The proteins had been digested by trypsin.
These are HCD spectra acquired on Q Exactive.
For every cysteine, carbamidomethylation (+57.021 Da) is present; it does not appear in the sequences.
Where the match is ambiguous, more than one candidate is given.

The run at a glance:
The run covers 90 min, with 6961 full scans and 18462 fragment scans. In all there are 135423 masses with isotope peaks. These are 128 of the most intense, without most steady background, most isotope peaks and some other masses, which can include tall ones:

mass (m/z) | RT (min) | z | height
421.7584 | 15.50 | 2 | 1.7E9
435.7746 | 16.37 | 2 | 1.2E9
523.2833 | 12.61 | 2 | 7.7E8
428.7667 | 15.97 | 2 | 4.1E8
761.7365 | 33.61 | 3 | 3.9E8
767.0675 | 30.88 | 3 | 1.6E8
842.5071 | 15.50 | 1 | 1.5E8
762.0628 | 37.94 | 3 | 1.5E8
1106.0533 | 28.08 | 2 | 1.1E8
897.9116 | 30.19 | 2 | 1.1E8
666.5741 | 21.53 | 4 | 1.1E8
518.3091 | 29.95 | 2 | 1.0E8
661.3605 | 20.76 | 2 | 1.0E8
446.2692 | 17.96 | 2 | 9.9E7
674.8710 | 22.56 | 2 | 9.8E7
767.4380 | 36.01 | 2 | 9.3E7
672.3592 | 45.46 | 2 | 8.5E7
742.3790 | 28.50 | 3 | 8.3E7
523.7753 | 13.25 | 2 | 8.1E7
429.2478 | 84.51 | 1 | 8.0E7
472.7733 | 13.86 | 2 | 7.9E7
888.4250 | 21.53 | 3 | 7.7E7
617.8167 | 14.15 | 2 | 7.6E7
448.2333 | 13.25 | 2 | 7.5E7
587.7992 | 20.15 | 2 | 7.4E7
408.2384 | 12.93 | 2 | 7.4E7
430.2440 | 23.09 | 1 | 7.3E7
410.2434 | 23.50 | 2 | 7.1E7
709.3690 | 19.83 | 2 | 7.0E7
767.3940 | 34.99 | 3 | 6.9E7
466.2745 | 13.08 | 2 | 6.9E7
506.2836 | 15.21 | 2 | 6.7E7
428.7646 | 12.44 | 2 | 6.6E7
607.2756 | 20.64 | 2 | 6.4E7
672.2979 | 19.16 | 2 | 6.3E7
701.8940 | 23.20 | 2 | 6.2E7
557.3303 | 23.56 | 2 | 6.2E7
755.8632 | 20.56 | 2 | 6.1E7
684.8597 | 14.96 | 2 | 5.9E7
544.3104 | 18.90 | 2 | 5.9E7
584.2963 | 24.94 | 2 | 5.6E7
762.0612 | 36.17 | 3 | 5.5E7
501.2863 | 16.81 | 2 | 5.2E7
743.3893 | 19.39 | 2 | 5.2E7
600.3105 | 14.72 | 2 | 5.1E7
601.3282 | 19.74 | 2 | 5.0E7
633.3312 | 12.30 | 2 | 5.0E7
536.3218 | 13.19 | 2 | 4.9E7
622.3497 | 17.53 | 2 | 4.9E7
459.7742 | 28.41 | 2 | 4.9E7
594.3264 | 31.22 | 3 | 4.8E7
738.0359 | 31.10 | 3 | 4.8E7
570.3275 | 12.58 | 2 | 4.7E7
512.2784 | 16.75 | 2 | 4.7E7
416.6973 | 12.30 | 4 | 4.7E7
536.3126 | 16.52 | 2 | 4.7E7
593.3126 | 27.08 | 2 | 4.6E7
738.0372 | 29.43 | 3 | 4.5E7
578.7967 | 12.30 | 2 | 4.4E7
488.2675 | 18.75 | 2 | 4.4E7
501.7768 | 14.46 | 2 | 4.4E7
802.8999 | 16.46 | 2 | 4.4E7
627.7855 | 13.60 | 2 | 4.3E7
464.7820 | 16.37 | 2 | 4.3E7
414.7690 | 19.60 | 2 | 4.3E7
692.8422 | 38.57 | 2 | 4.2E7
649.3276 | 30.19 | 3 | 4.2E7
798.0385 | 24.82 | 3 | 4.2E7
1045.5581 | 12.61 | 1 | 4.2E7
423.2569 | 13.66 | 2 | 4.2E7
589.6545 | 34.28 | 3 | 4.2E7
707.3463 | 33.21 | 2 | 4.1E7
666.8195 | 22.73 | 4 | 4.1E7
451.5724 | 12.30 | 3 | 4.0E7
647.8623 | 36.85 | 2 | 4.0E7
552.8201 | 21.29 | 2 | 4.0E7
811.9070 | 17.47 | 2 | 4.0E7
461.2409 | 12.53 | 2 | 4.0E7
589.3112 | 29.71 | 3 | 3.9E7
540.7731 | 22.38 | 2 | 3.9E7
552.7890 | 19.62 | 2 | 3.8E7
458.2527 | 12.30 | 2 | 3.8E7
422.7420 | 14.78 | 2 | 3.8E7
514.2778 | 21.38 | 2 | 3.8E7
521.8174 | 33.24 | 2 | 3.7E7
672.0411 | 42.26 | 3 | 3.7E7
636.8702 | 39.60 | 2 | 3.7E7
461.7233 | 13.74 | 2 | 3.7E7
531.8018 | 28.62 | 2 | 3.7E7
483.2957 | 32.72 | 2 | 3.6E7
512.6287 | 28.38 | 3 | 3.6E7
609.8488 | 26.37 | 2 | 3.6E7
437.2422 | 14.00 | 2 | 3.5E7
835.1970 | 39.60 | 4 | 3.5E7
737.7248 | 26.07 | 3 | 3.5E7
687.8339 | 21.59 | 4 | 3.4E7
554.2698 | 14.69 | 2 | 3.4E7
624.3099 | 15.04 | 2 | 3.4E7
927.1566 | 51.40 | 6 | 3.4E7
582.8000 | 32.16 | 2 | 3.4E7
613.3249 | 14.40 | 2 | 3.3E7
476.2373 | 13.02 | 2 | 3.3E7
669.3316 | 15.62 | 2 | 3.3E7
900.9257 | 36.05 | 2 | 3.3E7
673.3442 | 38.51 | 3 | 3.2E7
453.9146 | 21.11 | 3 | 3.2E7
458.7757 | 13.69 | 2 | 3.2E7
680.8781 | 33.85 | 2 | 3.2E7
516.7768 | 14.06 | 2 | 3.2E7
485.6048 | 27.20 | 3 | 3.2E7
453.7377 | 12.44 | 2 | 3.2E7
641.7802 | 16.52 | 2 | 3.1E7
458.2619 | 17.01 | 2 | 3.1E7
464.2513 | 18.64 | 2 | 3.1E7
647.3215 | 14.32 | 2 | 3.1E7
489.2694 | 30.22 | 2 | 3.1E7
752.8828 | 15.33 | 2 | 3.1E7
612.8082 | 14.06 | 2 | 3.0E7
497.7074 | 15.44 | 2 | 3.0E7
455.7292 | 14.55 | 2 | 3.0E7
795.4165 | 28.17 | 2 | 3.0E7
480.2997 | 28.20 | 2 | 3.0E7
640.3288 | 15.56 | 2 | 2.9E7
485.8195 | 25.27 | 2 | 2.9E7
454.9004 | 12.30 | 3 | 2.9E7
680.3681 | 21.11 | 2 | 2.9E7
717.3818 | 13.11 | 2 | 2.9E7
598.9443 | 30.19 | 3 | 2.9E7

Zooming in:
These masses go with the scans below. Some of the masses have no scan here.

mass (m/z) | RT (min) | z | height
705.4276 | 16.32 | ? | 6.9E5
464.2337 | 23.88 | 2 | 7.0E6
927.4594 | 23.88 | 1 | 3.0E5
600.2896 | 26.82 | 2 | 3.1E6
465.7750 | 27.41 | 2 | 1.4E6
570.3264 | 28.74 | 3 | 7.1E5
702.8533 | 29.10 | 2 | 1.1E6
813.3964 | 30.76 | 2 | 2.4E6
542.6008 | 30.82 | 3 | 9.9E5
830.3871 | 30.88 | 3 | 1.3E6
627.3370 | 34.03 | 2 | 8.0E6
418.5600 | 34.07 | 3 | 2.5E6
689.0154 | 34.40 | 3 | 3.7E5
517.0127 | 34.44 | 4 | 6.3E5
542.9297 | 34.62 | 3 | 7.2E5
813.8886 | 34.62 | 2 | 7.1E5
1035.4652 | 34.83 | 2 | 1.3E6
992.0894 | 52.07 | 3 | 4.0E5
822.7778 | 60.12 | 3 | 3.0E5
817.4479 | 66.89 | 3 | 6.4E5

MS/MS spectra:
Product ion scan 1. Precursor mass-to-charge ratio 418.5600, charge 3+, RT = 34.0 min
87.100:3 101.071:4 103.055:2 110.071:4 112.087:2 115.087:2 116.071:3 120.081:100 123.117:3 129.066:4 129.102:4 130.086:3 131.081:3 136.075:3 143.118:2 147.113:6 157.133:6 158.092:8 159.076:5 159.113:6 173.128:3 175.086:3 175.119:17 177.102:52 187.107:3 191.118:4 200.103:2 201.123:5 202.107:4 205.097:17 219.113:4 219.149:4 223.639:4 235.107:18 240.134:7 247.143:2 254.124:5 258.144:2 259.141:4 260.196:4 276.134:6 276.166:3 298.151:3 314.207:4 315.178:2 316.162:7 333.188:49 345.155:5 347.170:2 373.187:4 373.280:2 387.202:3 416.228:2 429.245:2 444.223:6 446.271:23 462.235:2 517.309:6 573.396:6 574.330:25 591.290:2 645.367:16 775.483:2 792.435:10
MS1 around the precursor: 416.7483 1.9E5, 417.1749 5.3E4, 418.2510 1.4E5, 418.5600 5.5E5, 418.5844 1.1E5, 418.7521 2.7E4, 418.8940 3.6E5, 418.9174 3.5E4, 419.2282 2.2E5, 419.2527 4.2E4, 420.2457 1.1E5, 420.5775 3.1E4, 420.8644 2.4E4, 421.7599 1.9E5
Leading candidate: GFASVFAGAIGTR, near certain
Labelled peaks: y1 +R = 175.119, y2 +T = 276.166, y3 +G = 333.188, y4 +I = 446.271, y4(2+) = 223.639, y5 +A = 517.309, y6 +G = 574.330, y7 +A = 645.367, y8 +F = 792.435, b2 +GF = 205.097, b3 +A = 276.134, b5 +SV = 462.235, y1-17 = 158.092, y2-17 = 259.141, y3-18 = 315.178, y3-17 = 316.162, y4-17 = 429.245, b4-18 = 345.155, b5-18 = 444.223, b6-18 = 591.290, a2 = 177.102, int. AG-28 = 101.071, int. AG = 129.066, int. AS-28 = 131.081, int. AS = 159.076, int. SV-28 = 159.113, int. SV = 187.107, int. FA-28 = 191.118, int. AGA = 200.103, int. FA = 219.113, int. VF-28 = 219.149, int. ASV-18 = 240.134, int. VF = 247.143, int. ASV = 258.144, int. FAGA = 347.170, imm R-17 = 112.087, imm F = 120.081

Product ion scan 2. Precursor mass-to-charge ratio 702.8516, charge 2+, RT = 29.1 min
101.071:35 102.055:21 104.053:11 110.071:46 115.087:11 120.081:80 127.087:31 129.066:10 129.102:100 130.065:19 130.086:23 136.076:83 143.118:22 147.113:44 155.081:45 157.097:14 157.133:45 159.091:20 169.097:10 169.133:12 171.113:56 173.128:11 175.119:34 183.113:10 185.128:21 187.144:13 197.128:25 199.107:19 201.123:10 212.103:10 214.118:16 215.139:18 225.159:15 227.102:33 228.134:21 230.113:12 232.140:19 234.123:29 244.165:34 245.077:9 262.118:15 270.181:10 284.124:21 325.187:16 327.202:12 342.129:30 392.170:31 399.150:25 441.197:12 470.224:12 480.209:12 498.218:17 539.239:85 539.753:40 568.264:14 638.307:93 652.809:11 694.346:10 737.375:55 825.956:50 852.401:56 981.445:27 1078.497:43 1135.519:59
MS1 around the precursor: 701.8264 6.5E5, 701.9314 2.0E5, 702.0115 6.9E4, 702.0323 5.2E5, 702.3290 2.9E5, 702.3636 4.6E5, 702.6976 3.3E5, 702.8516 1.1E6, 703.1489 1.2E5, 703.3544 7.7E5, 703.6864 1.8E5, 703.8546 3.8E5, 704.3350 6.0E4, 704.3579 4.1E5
Leading candidate: IGVGPEDVVFCGR, near certain
Labelled peaks: y1 +R = 175.119, y2 +G = 232.140, y3 +C = 392.170, y4 +F = 539.239, y5 +V = 638.307, y6 +V = 737.375, y7 +D = 852.401, y8 +E = 981.445, y9 +P = 1078.497, y9(2+) = 539.753, y10 +G = 1135.519, y10(2+) = 568.264, b2 +IG = 171.113, b3 +V = 270.181, b4 +G = 327.202, a2 = 143.118, int. GP-28 = 127.087, int. GV-28 = 129.102, int. GP = 155.081, int. GV = 157.097, int. PE-28 = 199.107, int. GVG = 214.118, int. PE = 227.102, int. ED = 245.077, int. GPE = 284.124, int. PED = 342.129, int. GPED = 399.150, int. PEDV = 441.197, imm E = 102.055, imm F = 120.081

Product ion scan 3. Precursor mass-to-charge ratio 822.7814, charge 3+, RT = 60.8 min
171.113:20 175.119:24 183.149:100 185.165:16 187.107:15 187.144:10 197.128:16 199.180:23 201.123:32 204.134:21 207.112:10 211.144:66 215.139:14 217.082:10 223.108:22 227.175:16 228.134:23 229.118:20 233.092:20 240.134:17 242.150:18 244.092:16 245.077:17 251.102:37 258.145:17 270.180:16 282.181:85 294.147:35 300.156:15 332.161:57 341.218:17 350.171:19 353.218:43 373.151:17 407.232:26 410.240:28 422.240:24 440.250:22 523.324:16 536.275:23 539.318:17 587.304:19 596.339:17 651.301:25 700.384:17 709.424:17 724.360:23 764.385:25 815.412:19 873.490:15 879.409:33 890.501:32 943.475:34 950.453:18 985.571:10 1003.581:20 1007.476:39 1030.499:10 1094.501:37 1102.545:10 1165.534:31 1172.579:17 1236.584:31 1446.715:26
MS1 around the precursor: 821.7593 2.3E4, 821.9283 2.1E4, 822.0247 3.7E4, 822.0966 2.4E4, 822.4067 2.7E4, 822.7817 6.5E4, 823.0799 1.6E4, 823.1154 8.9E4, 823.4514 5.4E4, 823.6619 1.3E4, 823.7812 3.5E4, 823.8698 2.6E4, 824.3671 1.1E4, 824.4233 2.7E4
Leading candidate: YSVLTAVGLLPIAASGADIDELM[+15.9949]K via the M+3 peak, near certain
Labelled peaks: y2 +M[+15.9949]K = 294.147, y3 +L = 407.232, y4 +E = 536.275, y5 +D = 651.301, y6 +I = 764.385, y7 +D = 879.409, y8 +A = 950.453, y9 +G = 1007.476, y10 +S = 1094.501, y11 +A = 1165.534, y12 +A = 1236.584, y14 +PI = 1446.715, b2 +YS = 251.102, b3 +V = 350.171, y5-64 = 587.304, y6-64 = 700.384, y7-64 = 815.412, y9-64 = 943.475, y10-64 = 1030.499, y12-64 = 1172.579, b2-18 = 233.092, b3-18 = 332.161, a2 = 223.108, int. AVG = 228.134, int. GAD = 244.092, int. VGL = 270.180, int. PIA = 282.181, int. ADI = 300.156, int. AVGL = 341.218, int. PIAA = 353.218, int. PIAAS = 440.250

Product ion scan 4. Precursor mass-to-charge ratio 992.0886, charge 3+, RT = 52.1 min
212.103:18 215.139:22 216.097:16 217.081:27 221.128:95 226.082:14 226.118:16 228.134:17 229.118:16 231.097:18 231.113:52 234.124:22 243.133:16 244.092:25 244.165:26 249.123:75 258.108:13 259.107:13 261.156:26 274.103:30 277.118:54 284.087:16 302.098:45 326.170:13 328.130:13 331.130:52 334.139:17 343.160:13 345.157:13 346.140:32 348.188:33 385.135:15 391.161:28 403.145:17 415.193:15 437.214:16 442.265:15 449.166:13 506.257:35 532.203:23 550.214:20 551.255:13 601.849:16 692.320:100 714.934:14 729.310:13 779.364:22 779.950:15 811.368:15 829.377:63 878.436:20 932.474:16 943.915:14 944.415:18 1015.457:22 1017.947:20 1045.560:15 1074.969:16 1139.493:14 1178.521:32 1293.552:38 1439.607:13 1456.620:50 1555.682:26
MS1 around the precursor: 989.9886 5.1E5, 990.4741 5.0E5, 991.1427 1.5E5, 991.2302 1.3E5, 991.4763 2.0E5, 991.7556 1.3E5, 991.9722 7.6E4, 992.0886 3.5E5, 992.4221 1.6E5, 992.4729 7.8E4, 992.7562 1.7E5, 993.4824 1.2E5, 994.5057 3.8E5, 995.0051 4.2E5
Leading candidate: no confident match

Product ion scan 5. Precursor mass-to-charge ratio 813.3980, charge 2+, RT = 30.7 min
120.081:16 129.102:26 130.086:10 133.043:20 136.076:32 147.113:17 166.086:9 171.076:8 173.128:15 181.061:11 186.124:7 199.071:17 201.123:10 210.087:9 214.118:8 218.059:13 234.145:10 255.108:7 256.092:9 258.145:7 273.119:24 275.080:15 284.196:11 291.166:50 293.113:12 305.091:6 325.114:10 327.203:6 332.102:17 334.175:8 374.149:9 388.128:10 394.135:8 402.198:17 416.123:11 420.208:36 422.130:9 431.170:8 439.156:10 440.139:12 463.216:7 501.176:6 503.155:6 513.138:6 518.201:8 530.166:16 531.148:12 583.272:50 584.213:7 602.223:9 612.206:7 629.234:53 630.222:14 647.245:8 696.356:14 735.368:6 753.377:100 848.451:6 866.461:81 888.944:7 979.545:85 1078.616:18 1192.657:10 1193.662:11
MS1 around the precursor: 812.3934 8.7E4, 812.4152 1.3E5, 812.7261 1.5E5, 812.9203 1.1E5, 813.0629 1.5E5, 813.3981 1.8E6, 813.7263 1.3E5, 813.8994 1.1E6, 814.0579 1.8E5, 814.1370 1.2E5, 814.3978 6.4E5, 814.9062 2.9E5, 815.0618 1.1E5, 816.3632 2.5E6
Leading candidate: ESGCNVIIGLYEGSK, near certain
Labelled peaks: y1 +K = 147.113, y2 +S = 234.145, y3 +G = 291.166, y4 +E = 420.208, y5 +Y = 583.272, y6 +L = 696.356, y7 +G = 753.377, y8 +I = 866.461, y9 +I = 979.545, y10 +V = 1078.616, y11 +N = 1192.657, b6 = 647.245, y1-18 = 129.102, y1-17 = 130.086, y4-18 = 402.198, y7-18 = 735.368, y8-18 = 848.451, b2-18 = 199.071, b3-18 = 256.092, b4-18 = 416.123, b5-18 = 530.166, b5-17 = 531.148, b6-18 = 629.234, b6-17 = 630.222, int. NV-28 = 186.124, int. NV = 214.118, int. GC = 218.059, int. CN = 275.080, int. IIG = 284.196, int. YE = 293.113, int. SGC = 305.091, int. NVI = 327.203, int. GCN = 332.102, int. GLY = 334.175, int. CNV = 374.149, int. GCNV = 431.170, int. GLYE = 463.216, imm C(cam) = 133.043, imm Y = 136.076, y11+i = 1193.662

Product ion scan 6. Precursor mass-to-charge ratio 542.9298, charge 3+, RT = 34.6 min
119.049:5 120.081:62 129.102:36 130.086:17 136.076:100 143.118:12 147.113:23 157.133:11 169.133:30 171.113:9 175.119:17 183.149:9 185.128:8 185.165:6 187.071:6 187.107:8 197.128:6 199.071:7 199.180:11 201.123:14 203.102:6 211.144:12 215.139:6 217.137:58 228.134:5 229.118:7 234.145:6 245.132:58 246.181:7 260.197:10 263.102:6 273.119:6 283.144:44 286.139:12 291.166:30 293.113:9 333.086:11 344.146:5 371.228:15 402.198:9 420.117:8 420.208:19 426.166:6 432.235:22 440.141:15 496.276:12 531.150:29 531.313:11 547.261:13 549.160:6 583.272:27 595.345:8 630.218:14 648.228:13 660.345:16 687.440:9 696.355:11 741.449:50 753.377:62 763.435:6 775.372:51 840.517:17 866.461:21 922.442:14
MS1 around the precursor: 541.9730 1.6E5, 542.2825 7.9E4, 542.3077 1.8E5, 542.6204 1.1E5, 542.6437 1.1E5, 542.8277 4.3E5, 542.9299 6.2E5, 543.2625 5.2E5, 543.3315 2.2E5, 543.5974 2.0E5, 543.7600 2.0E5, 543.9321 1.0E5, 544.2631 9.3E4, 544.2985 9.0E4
Against scan 5, this peptide measures about 0.99 Da heavier. Shared peaks include that scan's y1, y2, y3, y4, y5, y6, y7 and y8. Shifted by that mass: scan 5's b6 to 648.228.
Leading candidate: ESGCN[+0.9840]VIIGLYEGSK, near certain
Labelled peaks: y1 +K = 147.113, y2 +S = 234.145, y3 +G = 291.166, y4 +E = 420.208, y5 +Y = 583.272, y6 +L = 696.355, y7 +G = 753.377, y8 +I = 866.461, b5 = 549.160, b6 +V = 648.228, y1-18 = 129.102, y1-17 = 130.086, y4-18 = 402.198, b2-18 = 199.071, b5-18 = 531.150, b6-18 = 630.218, int. GCN[+0.9840] = 333.086, int. SGCN[+0.9840] = 420.117, imm Y = 136.076

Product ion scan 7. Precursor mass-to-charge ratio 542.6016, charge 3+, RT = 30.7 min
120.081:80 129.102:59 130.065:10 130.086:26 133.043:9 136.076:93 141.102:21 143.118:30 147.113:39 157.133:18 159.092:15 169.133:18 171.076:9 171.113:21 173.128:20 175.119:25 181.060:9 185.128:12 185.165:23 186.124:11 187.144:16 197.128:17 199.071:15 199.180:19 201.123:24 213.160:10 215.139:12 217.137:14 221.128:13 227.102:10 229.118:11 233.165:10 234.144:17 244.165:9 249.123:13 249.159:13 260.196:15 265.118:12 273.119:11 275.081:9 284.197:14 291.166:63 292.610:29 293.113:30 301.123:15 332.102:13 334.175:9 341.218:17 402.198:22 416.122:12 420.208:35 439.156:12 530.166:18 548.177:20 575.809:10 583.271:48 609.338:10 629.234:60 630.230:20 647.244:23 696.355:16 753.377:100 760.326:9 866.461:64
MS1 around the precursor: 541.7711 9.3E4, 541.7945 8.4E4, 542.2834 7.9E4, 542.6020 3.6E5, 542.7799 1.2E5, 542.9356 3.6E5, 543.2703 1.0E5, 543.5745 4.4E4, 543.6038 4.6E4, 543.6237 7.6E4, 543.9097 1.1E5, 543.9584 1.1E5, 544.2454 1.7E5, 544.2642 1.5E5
The same neutral mass as scan 5, in a different charge state and at about the same time. Shared peaks include scan 5's y1, y2, y3, y4, y5, y6, y7 and y8.
Leading candidate: ESGCNVIIGLYEGSK, near certain
Labelled peaks: y1 +K = 147.113, y2 +S = 234.144, y3 +G = 291.166, y4 +E = 420.208, y5 +Y = 583.271, y6 +L = 696.355, y7 +G = 753.377, y8 +I = 866.461, b5 = 548.177, b6 +V = 647.244, b7 +I = 760.326, y1-18 = 129.102, y1-17 = 130.086, y4-18 = 402.198, b2-18 = 199.071, b4-18 = 416.122, b5-18 = 530.166, b6-18 = 629.234, int. IG-28 = 143.118, int. IG = 171.113, int. VI-28 = 185.165, int. VI = 213.160, int. YE-28 = 265.118, int. CN = 275.081, int. IIG = 284.197, int. YE = 293.113, int. GCN = 332.102, int. GLY = 334.175, imm C(cam) = 133.043, imm Y = 136.076

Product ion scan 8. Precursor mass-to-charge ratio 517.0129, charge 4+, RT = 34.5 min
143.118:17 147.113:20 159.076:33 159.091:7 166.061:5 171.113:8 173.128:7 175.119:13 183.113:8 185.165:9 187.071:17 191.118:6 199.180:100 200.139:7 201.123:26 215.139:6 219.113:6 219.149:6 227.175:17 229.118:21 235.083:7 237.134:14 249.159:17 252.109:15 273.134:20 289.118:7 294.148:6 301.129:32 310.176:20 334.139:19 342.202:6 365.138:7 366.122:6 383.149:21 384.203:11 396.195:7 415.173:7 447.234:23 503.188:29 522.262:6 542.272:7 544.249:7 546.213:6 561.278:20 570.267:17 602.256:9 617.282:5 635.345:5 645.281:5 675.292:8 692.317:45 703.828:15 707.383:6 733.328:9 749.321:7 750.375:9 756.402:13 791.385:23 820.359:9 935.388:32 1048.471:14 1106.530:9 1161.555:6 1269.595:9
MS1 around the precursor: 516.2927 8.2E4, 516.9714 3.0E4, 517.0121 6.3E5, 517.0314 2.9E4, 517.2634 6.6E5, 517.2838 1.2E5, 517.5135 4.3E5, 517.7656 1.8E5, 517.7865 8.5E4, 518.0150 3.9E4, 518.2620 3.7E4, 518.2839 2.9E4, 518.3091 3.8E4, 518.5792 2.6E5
Leading candidate: LIDAFVHYSDIVMNHYK, near certain
Labelled peaks: y1 +K = 147.113, y2 +Y = 310.176, y3 +H = 447.234, y4 +N = 561.278, y5 +M = 692.317, y6 +V = 791.385, y6(2+) = 396.195, y9 +SDI = 1106.530, y10 +Y = 1269.595, y11(2+) +H = 703.828, b2 +LI = 227.175, b3 +D = 342.202, b10 = 1161.555, y4-17 = 544.249, y5-17 = 675.292, a2 = 199.180, int. DAF = 334.139, int. MNH = 383.149, int. FVH = 384.203, int. NHY = 415.173, int. HYSD = 503.188, int. MNHY = 546.213

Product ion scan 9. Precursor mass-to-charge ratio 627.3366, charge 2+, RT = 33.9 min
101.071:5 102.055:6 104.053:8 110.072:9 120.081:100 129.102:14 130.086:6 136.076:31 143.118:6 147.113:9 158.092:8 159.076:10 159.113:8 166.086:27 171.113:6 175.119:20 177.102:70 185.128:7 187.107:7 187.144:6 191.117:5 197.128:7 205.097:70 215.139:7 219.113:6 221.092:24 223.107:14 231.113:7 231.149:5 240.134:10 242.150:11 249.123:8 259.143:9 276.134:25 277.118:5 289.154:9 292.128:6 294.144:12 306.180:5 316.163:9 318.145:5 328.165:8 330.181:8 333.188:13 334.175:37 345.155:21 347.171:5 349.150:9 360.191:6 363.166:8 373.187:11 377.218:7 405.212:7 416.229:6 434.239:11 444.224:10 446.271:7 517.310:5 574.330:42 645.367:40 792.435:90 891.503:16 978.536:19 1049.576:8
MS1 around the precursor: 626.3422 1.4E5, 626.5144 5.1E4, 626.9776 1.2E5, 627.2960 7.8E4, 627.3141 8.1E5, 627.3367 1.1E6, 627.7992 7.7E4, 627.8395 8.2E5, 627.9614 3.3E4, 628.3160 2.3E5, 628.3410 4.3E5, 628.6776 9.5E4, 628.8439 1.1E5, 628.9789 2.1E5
Same neutral mass as scan 1, at another charge and at about the same time. Recurring here: that scan's b3, y1, y3, y4, y5, y6, y7 and y8.
Leading candidate: GFASVFAGAIGTR, near certain
Labelled peaks: y1 +R = 175.119, y3 +GT = 333.188, y4 +I = 446.271, y5 +A = 517.310, y6 +G = 574.330, y7 +A = 645.367, y8 +F = 792.435, y9 +V = 891.503, y10 +S = 978.536, y11 +A = 1049.576, b2 +GF = 205.097, b3 +A = 276.134, b4 +S = 363.166, y1-17 = 158.092, y2-17 = 259.143, y3-17 = 316.163, b4-18 = 345.155, b5-18 = 444.224, a2 = 177.102, int. IG-28 = 143.118, int. AS = 159.076, int. SV-28 = 159.113, int. IG = 171.113, int. AI = 185.128, int. SV = 187.107, int. FA-28 = 191.117, int. FA = 219.113, int. GAI = 242.150, int. SVF = 334.175, int. FAGA = 347.171, int. FASV = 405.212, imm F = 120.081

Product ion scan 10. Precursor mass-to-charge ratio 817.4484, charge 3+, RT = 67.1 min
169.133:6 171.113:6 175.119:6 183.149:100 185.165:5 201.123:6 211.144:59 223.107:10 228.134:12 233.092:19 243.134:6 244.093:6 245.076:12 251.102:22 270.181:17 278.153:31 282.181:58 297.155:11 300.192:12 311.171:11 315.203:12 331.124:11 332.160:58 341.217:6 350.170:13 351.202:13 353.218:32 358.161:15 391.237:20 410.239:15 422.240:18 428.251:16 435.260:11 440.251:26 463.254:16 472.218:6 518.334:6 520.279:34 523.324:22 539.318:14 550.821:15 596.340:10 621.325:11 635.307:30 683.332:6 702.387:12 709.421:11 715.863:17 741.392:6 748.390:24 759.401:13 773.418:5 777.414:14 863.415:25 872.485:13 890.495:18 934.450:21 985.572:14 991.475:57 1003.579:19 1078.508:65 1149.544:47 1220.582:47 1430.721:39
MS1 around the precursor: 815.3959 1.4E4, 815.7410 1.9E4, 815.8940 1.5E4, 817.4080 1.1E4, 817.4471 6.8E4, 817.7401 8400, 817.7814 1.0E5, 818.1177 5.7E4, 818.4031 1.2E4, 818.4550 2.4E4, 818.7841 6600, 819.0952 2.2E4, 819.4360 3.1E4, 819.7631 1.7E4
Leading candidate: YSVLTAVGLLPIAASGADIDELMK via the M+3 peak, near certain
Labelled peaks: y2 +MK = 278.153, y3 +L = 391.237, y4 +E = 520.279, y5 +D = 635.307, y6 +I = 748.390, y7 +D = 863.415, y8 +A = 934.450, y9 +G = 991.475, y10 +S = 1078.508, y11 +A = 1149.544, y12 +A = 1220.582, y14 +PI = 1430.721, y14(2+) = 715.863, b2 +YS = 251.102, b3 +V = 350.170, b4 +L = 463.254, b2-18 = 233.092, b3-18 = 332.160, b8-18 = 773.418, a2 = 223.107, a4 = 435.260, int. AV = 171.113, int. LP-28 = 183.149, int. LP = 211.144, int. AVG = 228.134, int. EL = 243.134, int. GAD = 244.093, int. DE = 245.076, int. VGL = 270.181, int. PIA = 282.181, int. SVL = 300.192, int. SGAD = 331.124, int. AVGL = 341.217, int. PIAA = 353.218, int. IDE = 358.161, int. PIAAS = 440.251

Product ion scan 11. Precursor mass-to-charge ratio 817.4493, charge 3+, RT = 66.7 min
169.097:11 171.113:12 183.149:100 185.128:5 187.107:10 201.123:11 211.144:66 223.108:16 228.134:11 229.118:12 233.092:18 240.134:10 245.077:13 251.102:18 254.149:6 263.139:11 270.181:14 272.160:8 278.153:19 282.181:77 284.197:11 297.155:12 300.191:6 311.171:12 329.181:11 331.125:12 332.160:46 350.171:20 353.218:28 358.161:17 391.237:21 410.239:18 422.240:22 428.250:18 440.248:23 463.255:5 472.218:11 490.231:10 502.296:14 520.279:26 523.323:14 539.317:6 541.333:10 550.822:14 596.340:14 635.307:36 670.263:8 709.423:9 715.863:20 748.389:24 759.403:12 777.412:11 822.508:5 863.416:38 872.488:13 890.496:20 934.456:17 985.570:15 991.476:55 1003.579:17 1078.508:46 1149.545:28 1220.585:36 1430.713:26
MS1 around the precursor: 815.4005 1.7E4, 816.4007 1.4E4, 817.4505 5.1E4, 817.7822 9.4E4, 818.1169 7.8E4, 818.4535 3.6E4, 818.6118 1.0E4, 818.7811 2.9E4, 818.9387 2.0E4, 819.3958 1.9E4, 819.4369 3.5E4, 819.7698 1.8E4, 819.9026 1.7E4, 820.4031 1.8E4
Leading candidate: YSVLTAVGLLPIAASGADIDELMK via the M+3 peak, near certain
Labelled peaks: y2 +MK = 278.153, y3 +L = 391.237, y4 +E = 520.279, y5 +D = 635.307, y6 +I = 748.389, y7 +D = 863.416, y8 +A = 934.456, y9 +G = 991.476, y10 +S = 1078.508, y11 +A = 1149.545, y12 +A = 1220.585, y14 +PI = 1430.713, y14(2+) = 715.863, b2 +YS = 251.102, b3 +V = 350.171, b4 +L = 463.255, b2-18 = 233.092, b3-18 = 332.160, a2 = 223.108, int. SV-18 = 169.097, int. AV = 171.113, int. LP-28 = 183.149, int. IA = 185.128, int. SV = 187.107, int. DI-28 = 201.123, int. LP = 211.144, int. AVG = 228.134, int. DI = 229.118, int. DE = 245.077, int. TAV-18 = 254.149, int. VGL = 270.181, int. TAV = 272.160, int. PIA = 282.181, int. GLL = 284.197, int. SVL = 300.191, int. TAVG = 329.181, int. SGAD = 331.125, int. PIAA = 353.218, int. IDE = 358.161, int. PIAAS = 440.248

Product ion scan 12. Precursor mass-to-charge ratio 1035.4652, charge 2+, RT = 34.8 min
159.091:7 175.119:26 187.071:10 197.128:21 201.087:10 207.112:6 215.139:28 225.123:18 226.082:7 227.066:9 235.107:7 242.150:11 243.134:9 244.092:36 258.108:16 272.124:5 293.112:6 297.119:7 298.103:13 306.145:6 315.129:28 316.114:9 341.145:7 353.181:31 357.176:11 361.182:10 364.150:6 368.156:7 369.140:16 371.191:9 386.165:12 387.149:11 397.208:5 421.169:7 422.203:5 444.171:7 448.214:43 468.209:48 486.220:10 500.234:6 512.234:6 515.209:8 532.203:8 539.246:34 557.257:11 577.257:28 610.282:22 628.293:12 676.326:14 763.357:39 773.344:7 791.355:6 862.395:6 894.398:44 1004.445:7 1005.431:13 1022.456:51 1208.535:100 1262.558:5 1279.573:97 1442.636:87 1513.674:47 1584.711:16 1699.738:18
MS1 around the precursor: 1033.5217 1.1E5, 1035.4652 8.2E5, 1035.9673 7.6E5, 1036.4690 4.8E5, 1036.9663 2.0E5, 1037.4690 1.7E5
Leading candidate: EIQDASYAWQMAVESGER, likely
Labelled peaks: y1 +R = 175.119, y3 +GE = 361.182, y4 +S = 448.214, y5 +E = 577.257, y6 +V = 676.326, y13 = 1513.674, y14 +A = 1584.711, y15 +D = 1699.738, b2 +EI = 243.134, b3 +Q = 371.191, b4 +D = 486.220, b5 +A = 557.257, b2-18 = 225.123, b3-18 = 353.181, b4-18 = 468.209, b5-18 = 539.246, a2 = 215.139, int. QDA = 315.129, int. IQD = 357.176, imm W = 159.091

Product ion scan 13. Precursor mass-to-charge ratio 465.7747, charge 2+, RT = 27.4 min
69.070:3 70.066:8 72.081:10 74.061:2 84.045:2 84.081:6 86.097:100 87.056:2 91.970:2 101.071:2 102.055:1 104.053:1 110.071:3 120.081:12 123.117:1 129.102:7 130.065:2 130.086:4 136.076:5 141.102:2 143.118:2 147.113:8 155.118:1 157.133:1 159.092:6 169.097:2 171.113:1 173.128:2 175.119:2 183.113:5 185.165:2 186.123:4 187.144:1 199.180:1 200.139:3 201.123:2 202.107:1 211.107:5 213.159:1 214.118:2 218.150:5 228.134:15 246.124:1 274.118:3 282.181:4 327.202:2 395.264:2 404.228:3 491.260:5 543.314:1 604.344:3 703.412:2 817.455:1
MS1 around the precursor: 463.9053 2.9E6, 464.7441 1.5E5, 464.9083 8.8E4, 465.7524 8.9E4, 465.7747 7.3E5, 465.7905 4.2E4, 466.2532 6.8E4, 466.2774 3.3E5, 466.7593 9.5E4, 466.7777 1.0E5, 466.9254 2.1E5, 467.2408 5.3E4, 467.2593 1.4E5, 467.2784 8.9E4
Leading candidate: INVLSWAK, near certain
Labelled peaks: y1 +K = 147.113, y2 +A = 218.150, y3 +W = 404.228, y4 +S = 491.260, y5 +L = 604.344, y6 +V = 703.412, y7 +N = 817.455, b2 +IN = 228.134, b3 +V = 327.202, y1-18 = 129.102, y1-17 = 130.086, y2-17 = 201.123, b2-17 = 211.107, a2 = 200.139, int. VL-28 = 185.165, int. NV-28 = 186.123, int. VL = 213.159, int. NV = 214.118, int. SW-28 = 246.124, int. SW = 274.118, imm V = 72.081, imm K-17 = 84.081, imm L/I = 86.097, imm N = 87.056, imm W = 159.092

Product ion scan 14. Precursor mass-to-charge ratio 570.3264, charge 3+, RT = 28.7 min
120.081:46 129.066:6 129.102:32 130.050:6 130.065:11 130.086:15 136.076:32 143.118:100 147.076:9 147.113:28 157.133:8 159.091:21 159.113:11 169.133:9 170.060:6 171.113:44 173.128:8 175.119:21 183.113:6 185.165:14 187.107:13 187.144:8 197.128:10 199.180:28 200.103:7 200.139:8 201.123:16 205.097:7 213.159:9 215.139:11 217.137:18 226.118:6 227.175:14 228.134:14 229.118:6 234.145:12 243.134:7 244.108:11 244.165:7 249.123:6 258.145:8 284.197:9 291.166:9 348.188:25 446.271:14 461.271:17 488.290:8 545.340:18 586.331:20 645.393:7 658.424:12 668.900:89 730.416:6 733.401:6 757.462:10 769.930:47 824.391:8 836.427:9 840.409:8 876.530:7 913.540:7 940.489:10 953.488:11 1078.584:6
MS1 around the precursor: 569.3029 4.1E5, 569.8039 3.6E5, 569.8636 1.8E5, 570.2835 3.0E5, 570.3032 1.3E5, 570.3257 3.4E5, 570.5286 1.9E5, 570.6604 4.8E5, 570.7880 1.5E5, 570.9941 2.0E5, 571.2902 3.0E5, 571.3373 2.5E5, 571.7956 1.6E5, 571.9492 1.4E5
Leading candidate: AVSDPERPLVAILGGSK, near certain
Labelled peaks: y1 +K = 147.113, y2 +S = 234.145, y3 +G = 291.166, y4 +G = 348.188, y5 +L = 461.271, y7 +AI = 645.393, y13(2+) = 668.900, y15(2+) +SD = 769.930, b2 +AV = 171.113, b3 +S = 258.145, y1-18 = 129.102, y1-17 = 130.086, a2 = 143.118, int. LGG = 228.134, int. LVA = 284.197

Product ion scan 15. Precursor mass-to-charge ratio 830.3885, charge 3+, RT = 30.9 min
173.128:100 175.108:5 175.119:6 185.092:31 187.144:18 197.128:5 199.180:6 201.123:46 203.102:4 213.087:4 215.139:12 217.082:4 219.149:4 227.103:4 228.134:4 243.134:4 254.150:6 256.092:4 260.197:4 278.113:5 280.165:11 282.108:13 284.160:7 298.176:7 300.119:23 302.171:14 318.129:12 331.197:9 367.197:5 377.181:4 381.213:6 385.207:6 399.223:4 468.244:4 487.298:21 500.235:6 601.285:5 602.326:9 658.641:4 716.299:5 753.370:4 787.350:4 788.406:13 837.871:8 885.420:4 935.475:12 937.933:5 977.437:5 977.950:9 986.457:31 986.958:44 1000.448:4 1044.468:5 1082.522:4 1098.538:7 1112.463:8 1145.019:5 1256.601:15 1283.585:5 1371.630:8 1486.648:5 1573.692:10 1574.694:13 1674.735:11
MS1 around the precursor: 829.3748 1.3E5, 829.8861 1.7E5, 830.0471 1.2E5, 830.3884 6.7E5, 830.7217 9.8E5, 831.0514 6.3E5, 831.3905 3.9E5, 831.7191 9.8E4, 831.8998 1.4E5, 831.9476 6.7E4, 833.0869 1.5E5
Leading candidate: SITTDPSLTSDDGTYFWDRPSK, near certain
Labelled peaks: y3 +PSK = 331.197, y4 +R = 487.298, y5 +D = 602.326, y6 +W = 788.406, y7 +F = 935.475, y7(2+) = 468.244, y8 +Y = 1098.538, y10 +GT = 1256.601, y11 +D = 1371.630, y12 +D = 1486.648, y13 +S = 1573.692, y13(2+) = 787.350, y14 +T = 1674.735, y14(2+) = 837.871, y16(2+) +SL = 937.933, y17(2+) +P = 986.457, y20(2+) +TTD = 1145.019, b2 +SI = 201.123, b3 +T = 302.171, y17-17(2+) = 977.950, b3-18 = 284.160, b4-18 = 385.207, b5-18 = 500.235, a2 = 173.128, int. TT-28 = 175.108, int. PS = 185.092, int. IT-28 = 187.144, int. IT-18 = 197.128, int. TT = 203.102, int. DP = 213.087, int. IT = 215.139, int. TD = 217.082, int. PSL-18 = 280.165, int. DPS-18 = 282.108, int. PSL = 298.176, int. DPS = 300.119, int. TTD = 318.129, int. PSLT = 399.223, int. PSLTSD = 601.285, y17(2+)+i = 986.958, y13+i = 1574.694

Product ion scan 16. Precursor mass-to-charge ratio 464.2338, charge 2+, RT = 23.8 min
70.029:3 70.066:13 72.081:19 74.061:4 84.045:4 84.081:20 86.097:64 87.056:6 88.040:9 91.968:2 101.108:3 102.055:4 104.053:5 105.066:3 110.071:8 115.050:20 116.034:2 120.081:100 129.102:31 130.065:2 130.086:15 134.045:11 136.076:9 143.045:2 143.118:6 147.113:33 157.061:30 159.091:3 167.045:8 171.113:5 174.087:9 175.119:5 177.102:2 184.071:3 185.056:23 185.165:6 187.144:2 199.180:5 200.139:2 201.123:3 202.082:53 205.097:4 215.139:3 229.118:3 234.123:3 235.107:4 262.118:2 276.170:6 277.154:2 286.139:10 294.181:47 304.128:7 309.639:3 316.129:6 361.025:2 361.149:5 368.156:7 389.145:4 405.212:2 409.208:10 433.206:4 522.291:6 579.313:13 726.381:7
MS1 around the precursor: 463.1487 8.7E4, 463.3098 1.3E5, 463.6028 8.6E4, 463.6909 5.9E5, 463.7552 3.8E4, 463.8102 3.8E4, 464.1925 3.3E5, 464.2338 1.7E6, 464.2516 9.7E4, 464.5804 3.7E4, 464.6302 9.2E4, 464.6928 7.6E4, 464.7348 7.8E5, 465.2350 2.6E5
Leading candidate: SNFGLDFK, near certain
Labelled peaks: y1 +K = 147.113, y2 +F = 294.181, y3 +D = 409.208, y4 +L = 522.291, y5 +G = 579.313, y6 +F = 726.381, b2 +SN = 202.082, y1-18 = 129.102, y1-17 = 130.086, y2-18 = 276.170, y2-17 = 277.154, b2-18 = 184.071, b2-17 = 185.056, b4-17 = 389.145, a2 = 174.087, int. GL-28 = 143.118, int. GL = 171.113, int. FG-28 = 177.102, int. LD-28 = 201.123, int. FG = 205.097, int. LD = 229.118, int. NF-28 = 234.123, int. NF = 262.118, int. GLD = 286.139, int. FGLD = 433.206, imm K-17 = 84.081, imm L/I = 86.097, imm N = 87.056, imm D = 88.040, imm K = 101.108, imm F = 120.081

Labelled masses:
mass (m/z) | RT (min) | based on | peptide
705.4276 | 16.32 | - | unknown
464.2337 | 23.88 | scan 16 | SNFGLDFK
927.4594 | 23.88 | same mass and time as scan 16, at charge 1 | SNFGLDFK
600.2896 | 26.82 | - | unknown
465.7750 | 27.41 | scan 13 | INVLSWAK
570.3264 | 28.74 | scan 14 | AVSDPERPLVAILGGSK
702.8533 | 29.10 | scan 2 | IGVGPEDVVFCGR
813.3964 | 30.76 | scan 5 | ESGCNVIIGLYEGSK
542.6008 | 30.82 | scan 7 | ESGCNVIIGLYEGSK
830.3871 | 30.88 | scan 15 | SITTDPSLTSDDGTYFWDRPSK
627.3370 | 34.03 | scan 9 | GFASVFAGAIGTR
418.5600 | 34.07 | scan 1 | GFASVFAGAIGTR
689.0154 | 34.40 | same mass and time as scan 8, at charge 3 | LIDAFVHYSDIVMNHYK
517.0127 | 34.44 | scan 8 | LIDAFVHYSDIVMNHYK
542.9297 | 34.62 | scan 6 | ESGCN[+0.9840]VIIGLYEGSK
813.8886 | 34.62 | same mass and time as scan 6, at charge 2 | ESGCN[+0.9840]VIIGLYEGSK
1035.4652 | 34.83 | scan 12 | EIQDASYAWQMAVESGER (uncertain)
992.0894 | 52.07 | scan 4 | unknown
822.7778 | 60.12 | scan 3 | YSVLTAVGLLPIAASGADIDELM[+15.9949]K via the M+3 peak
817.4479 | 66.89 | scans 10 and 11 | YSVLTAVGLLPIAASGADIDELMK via the M+3 peak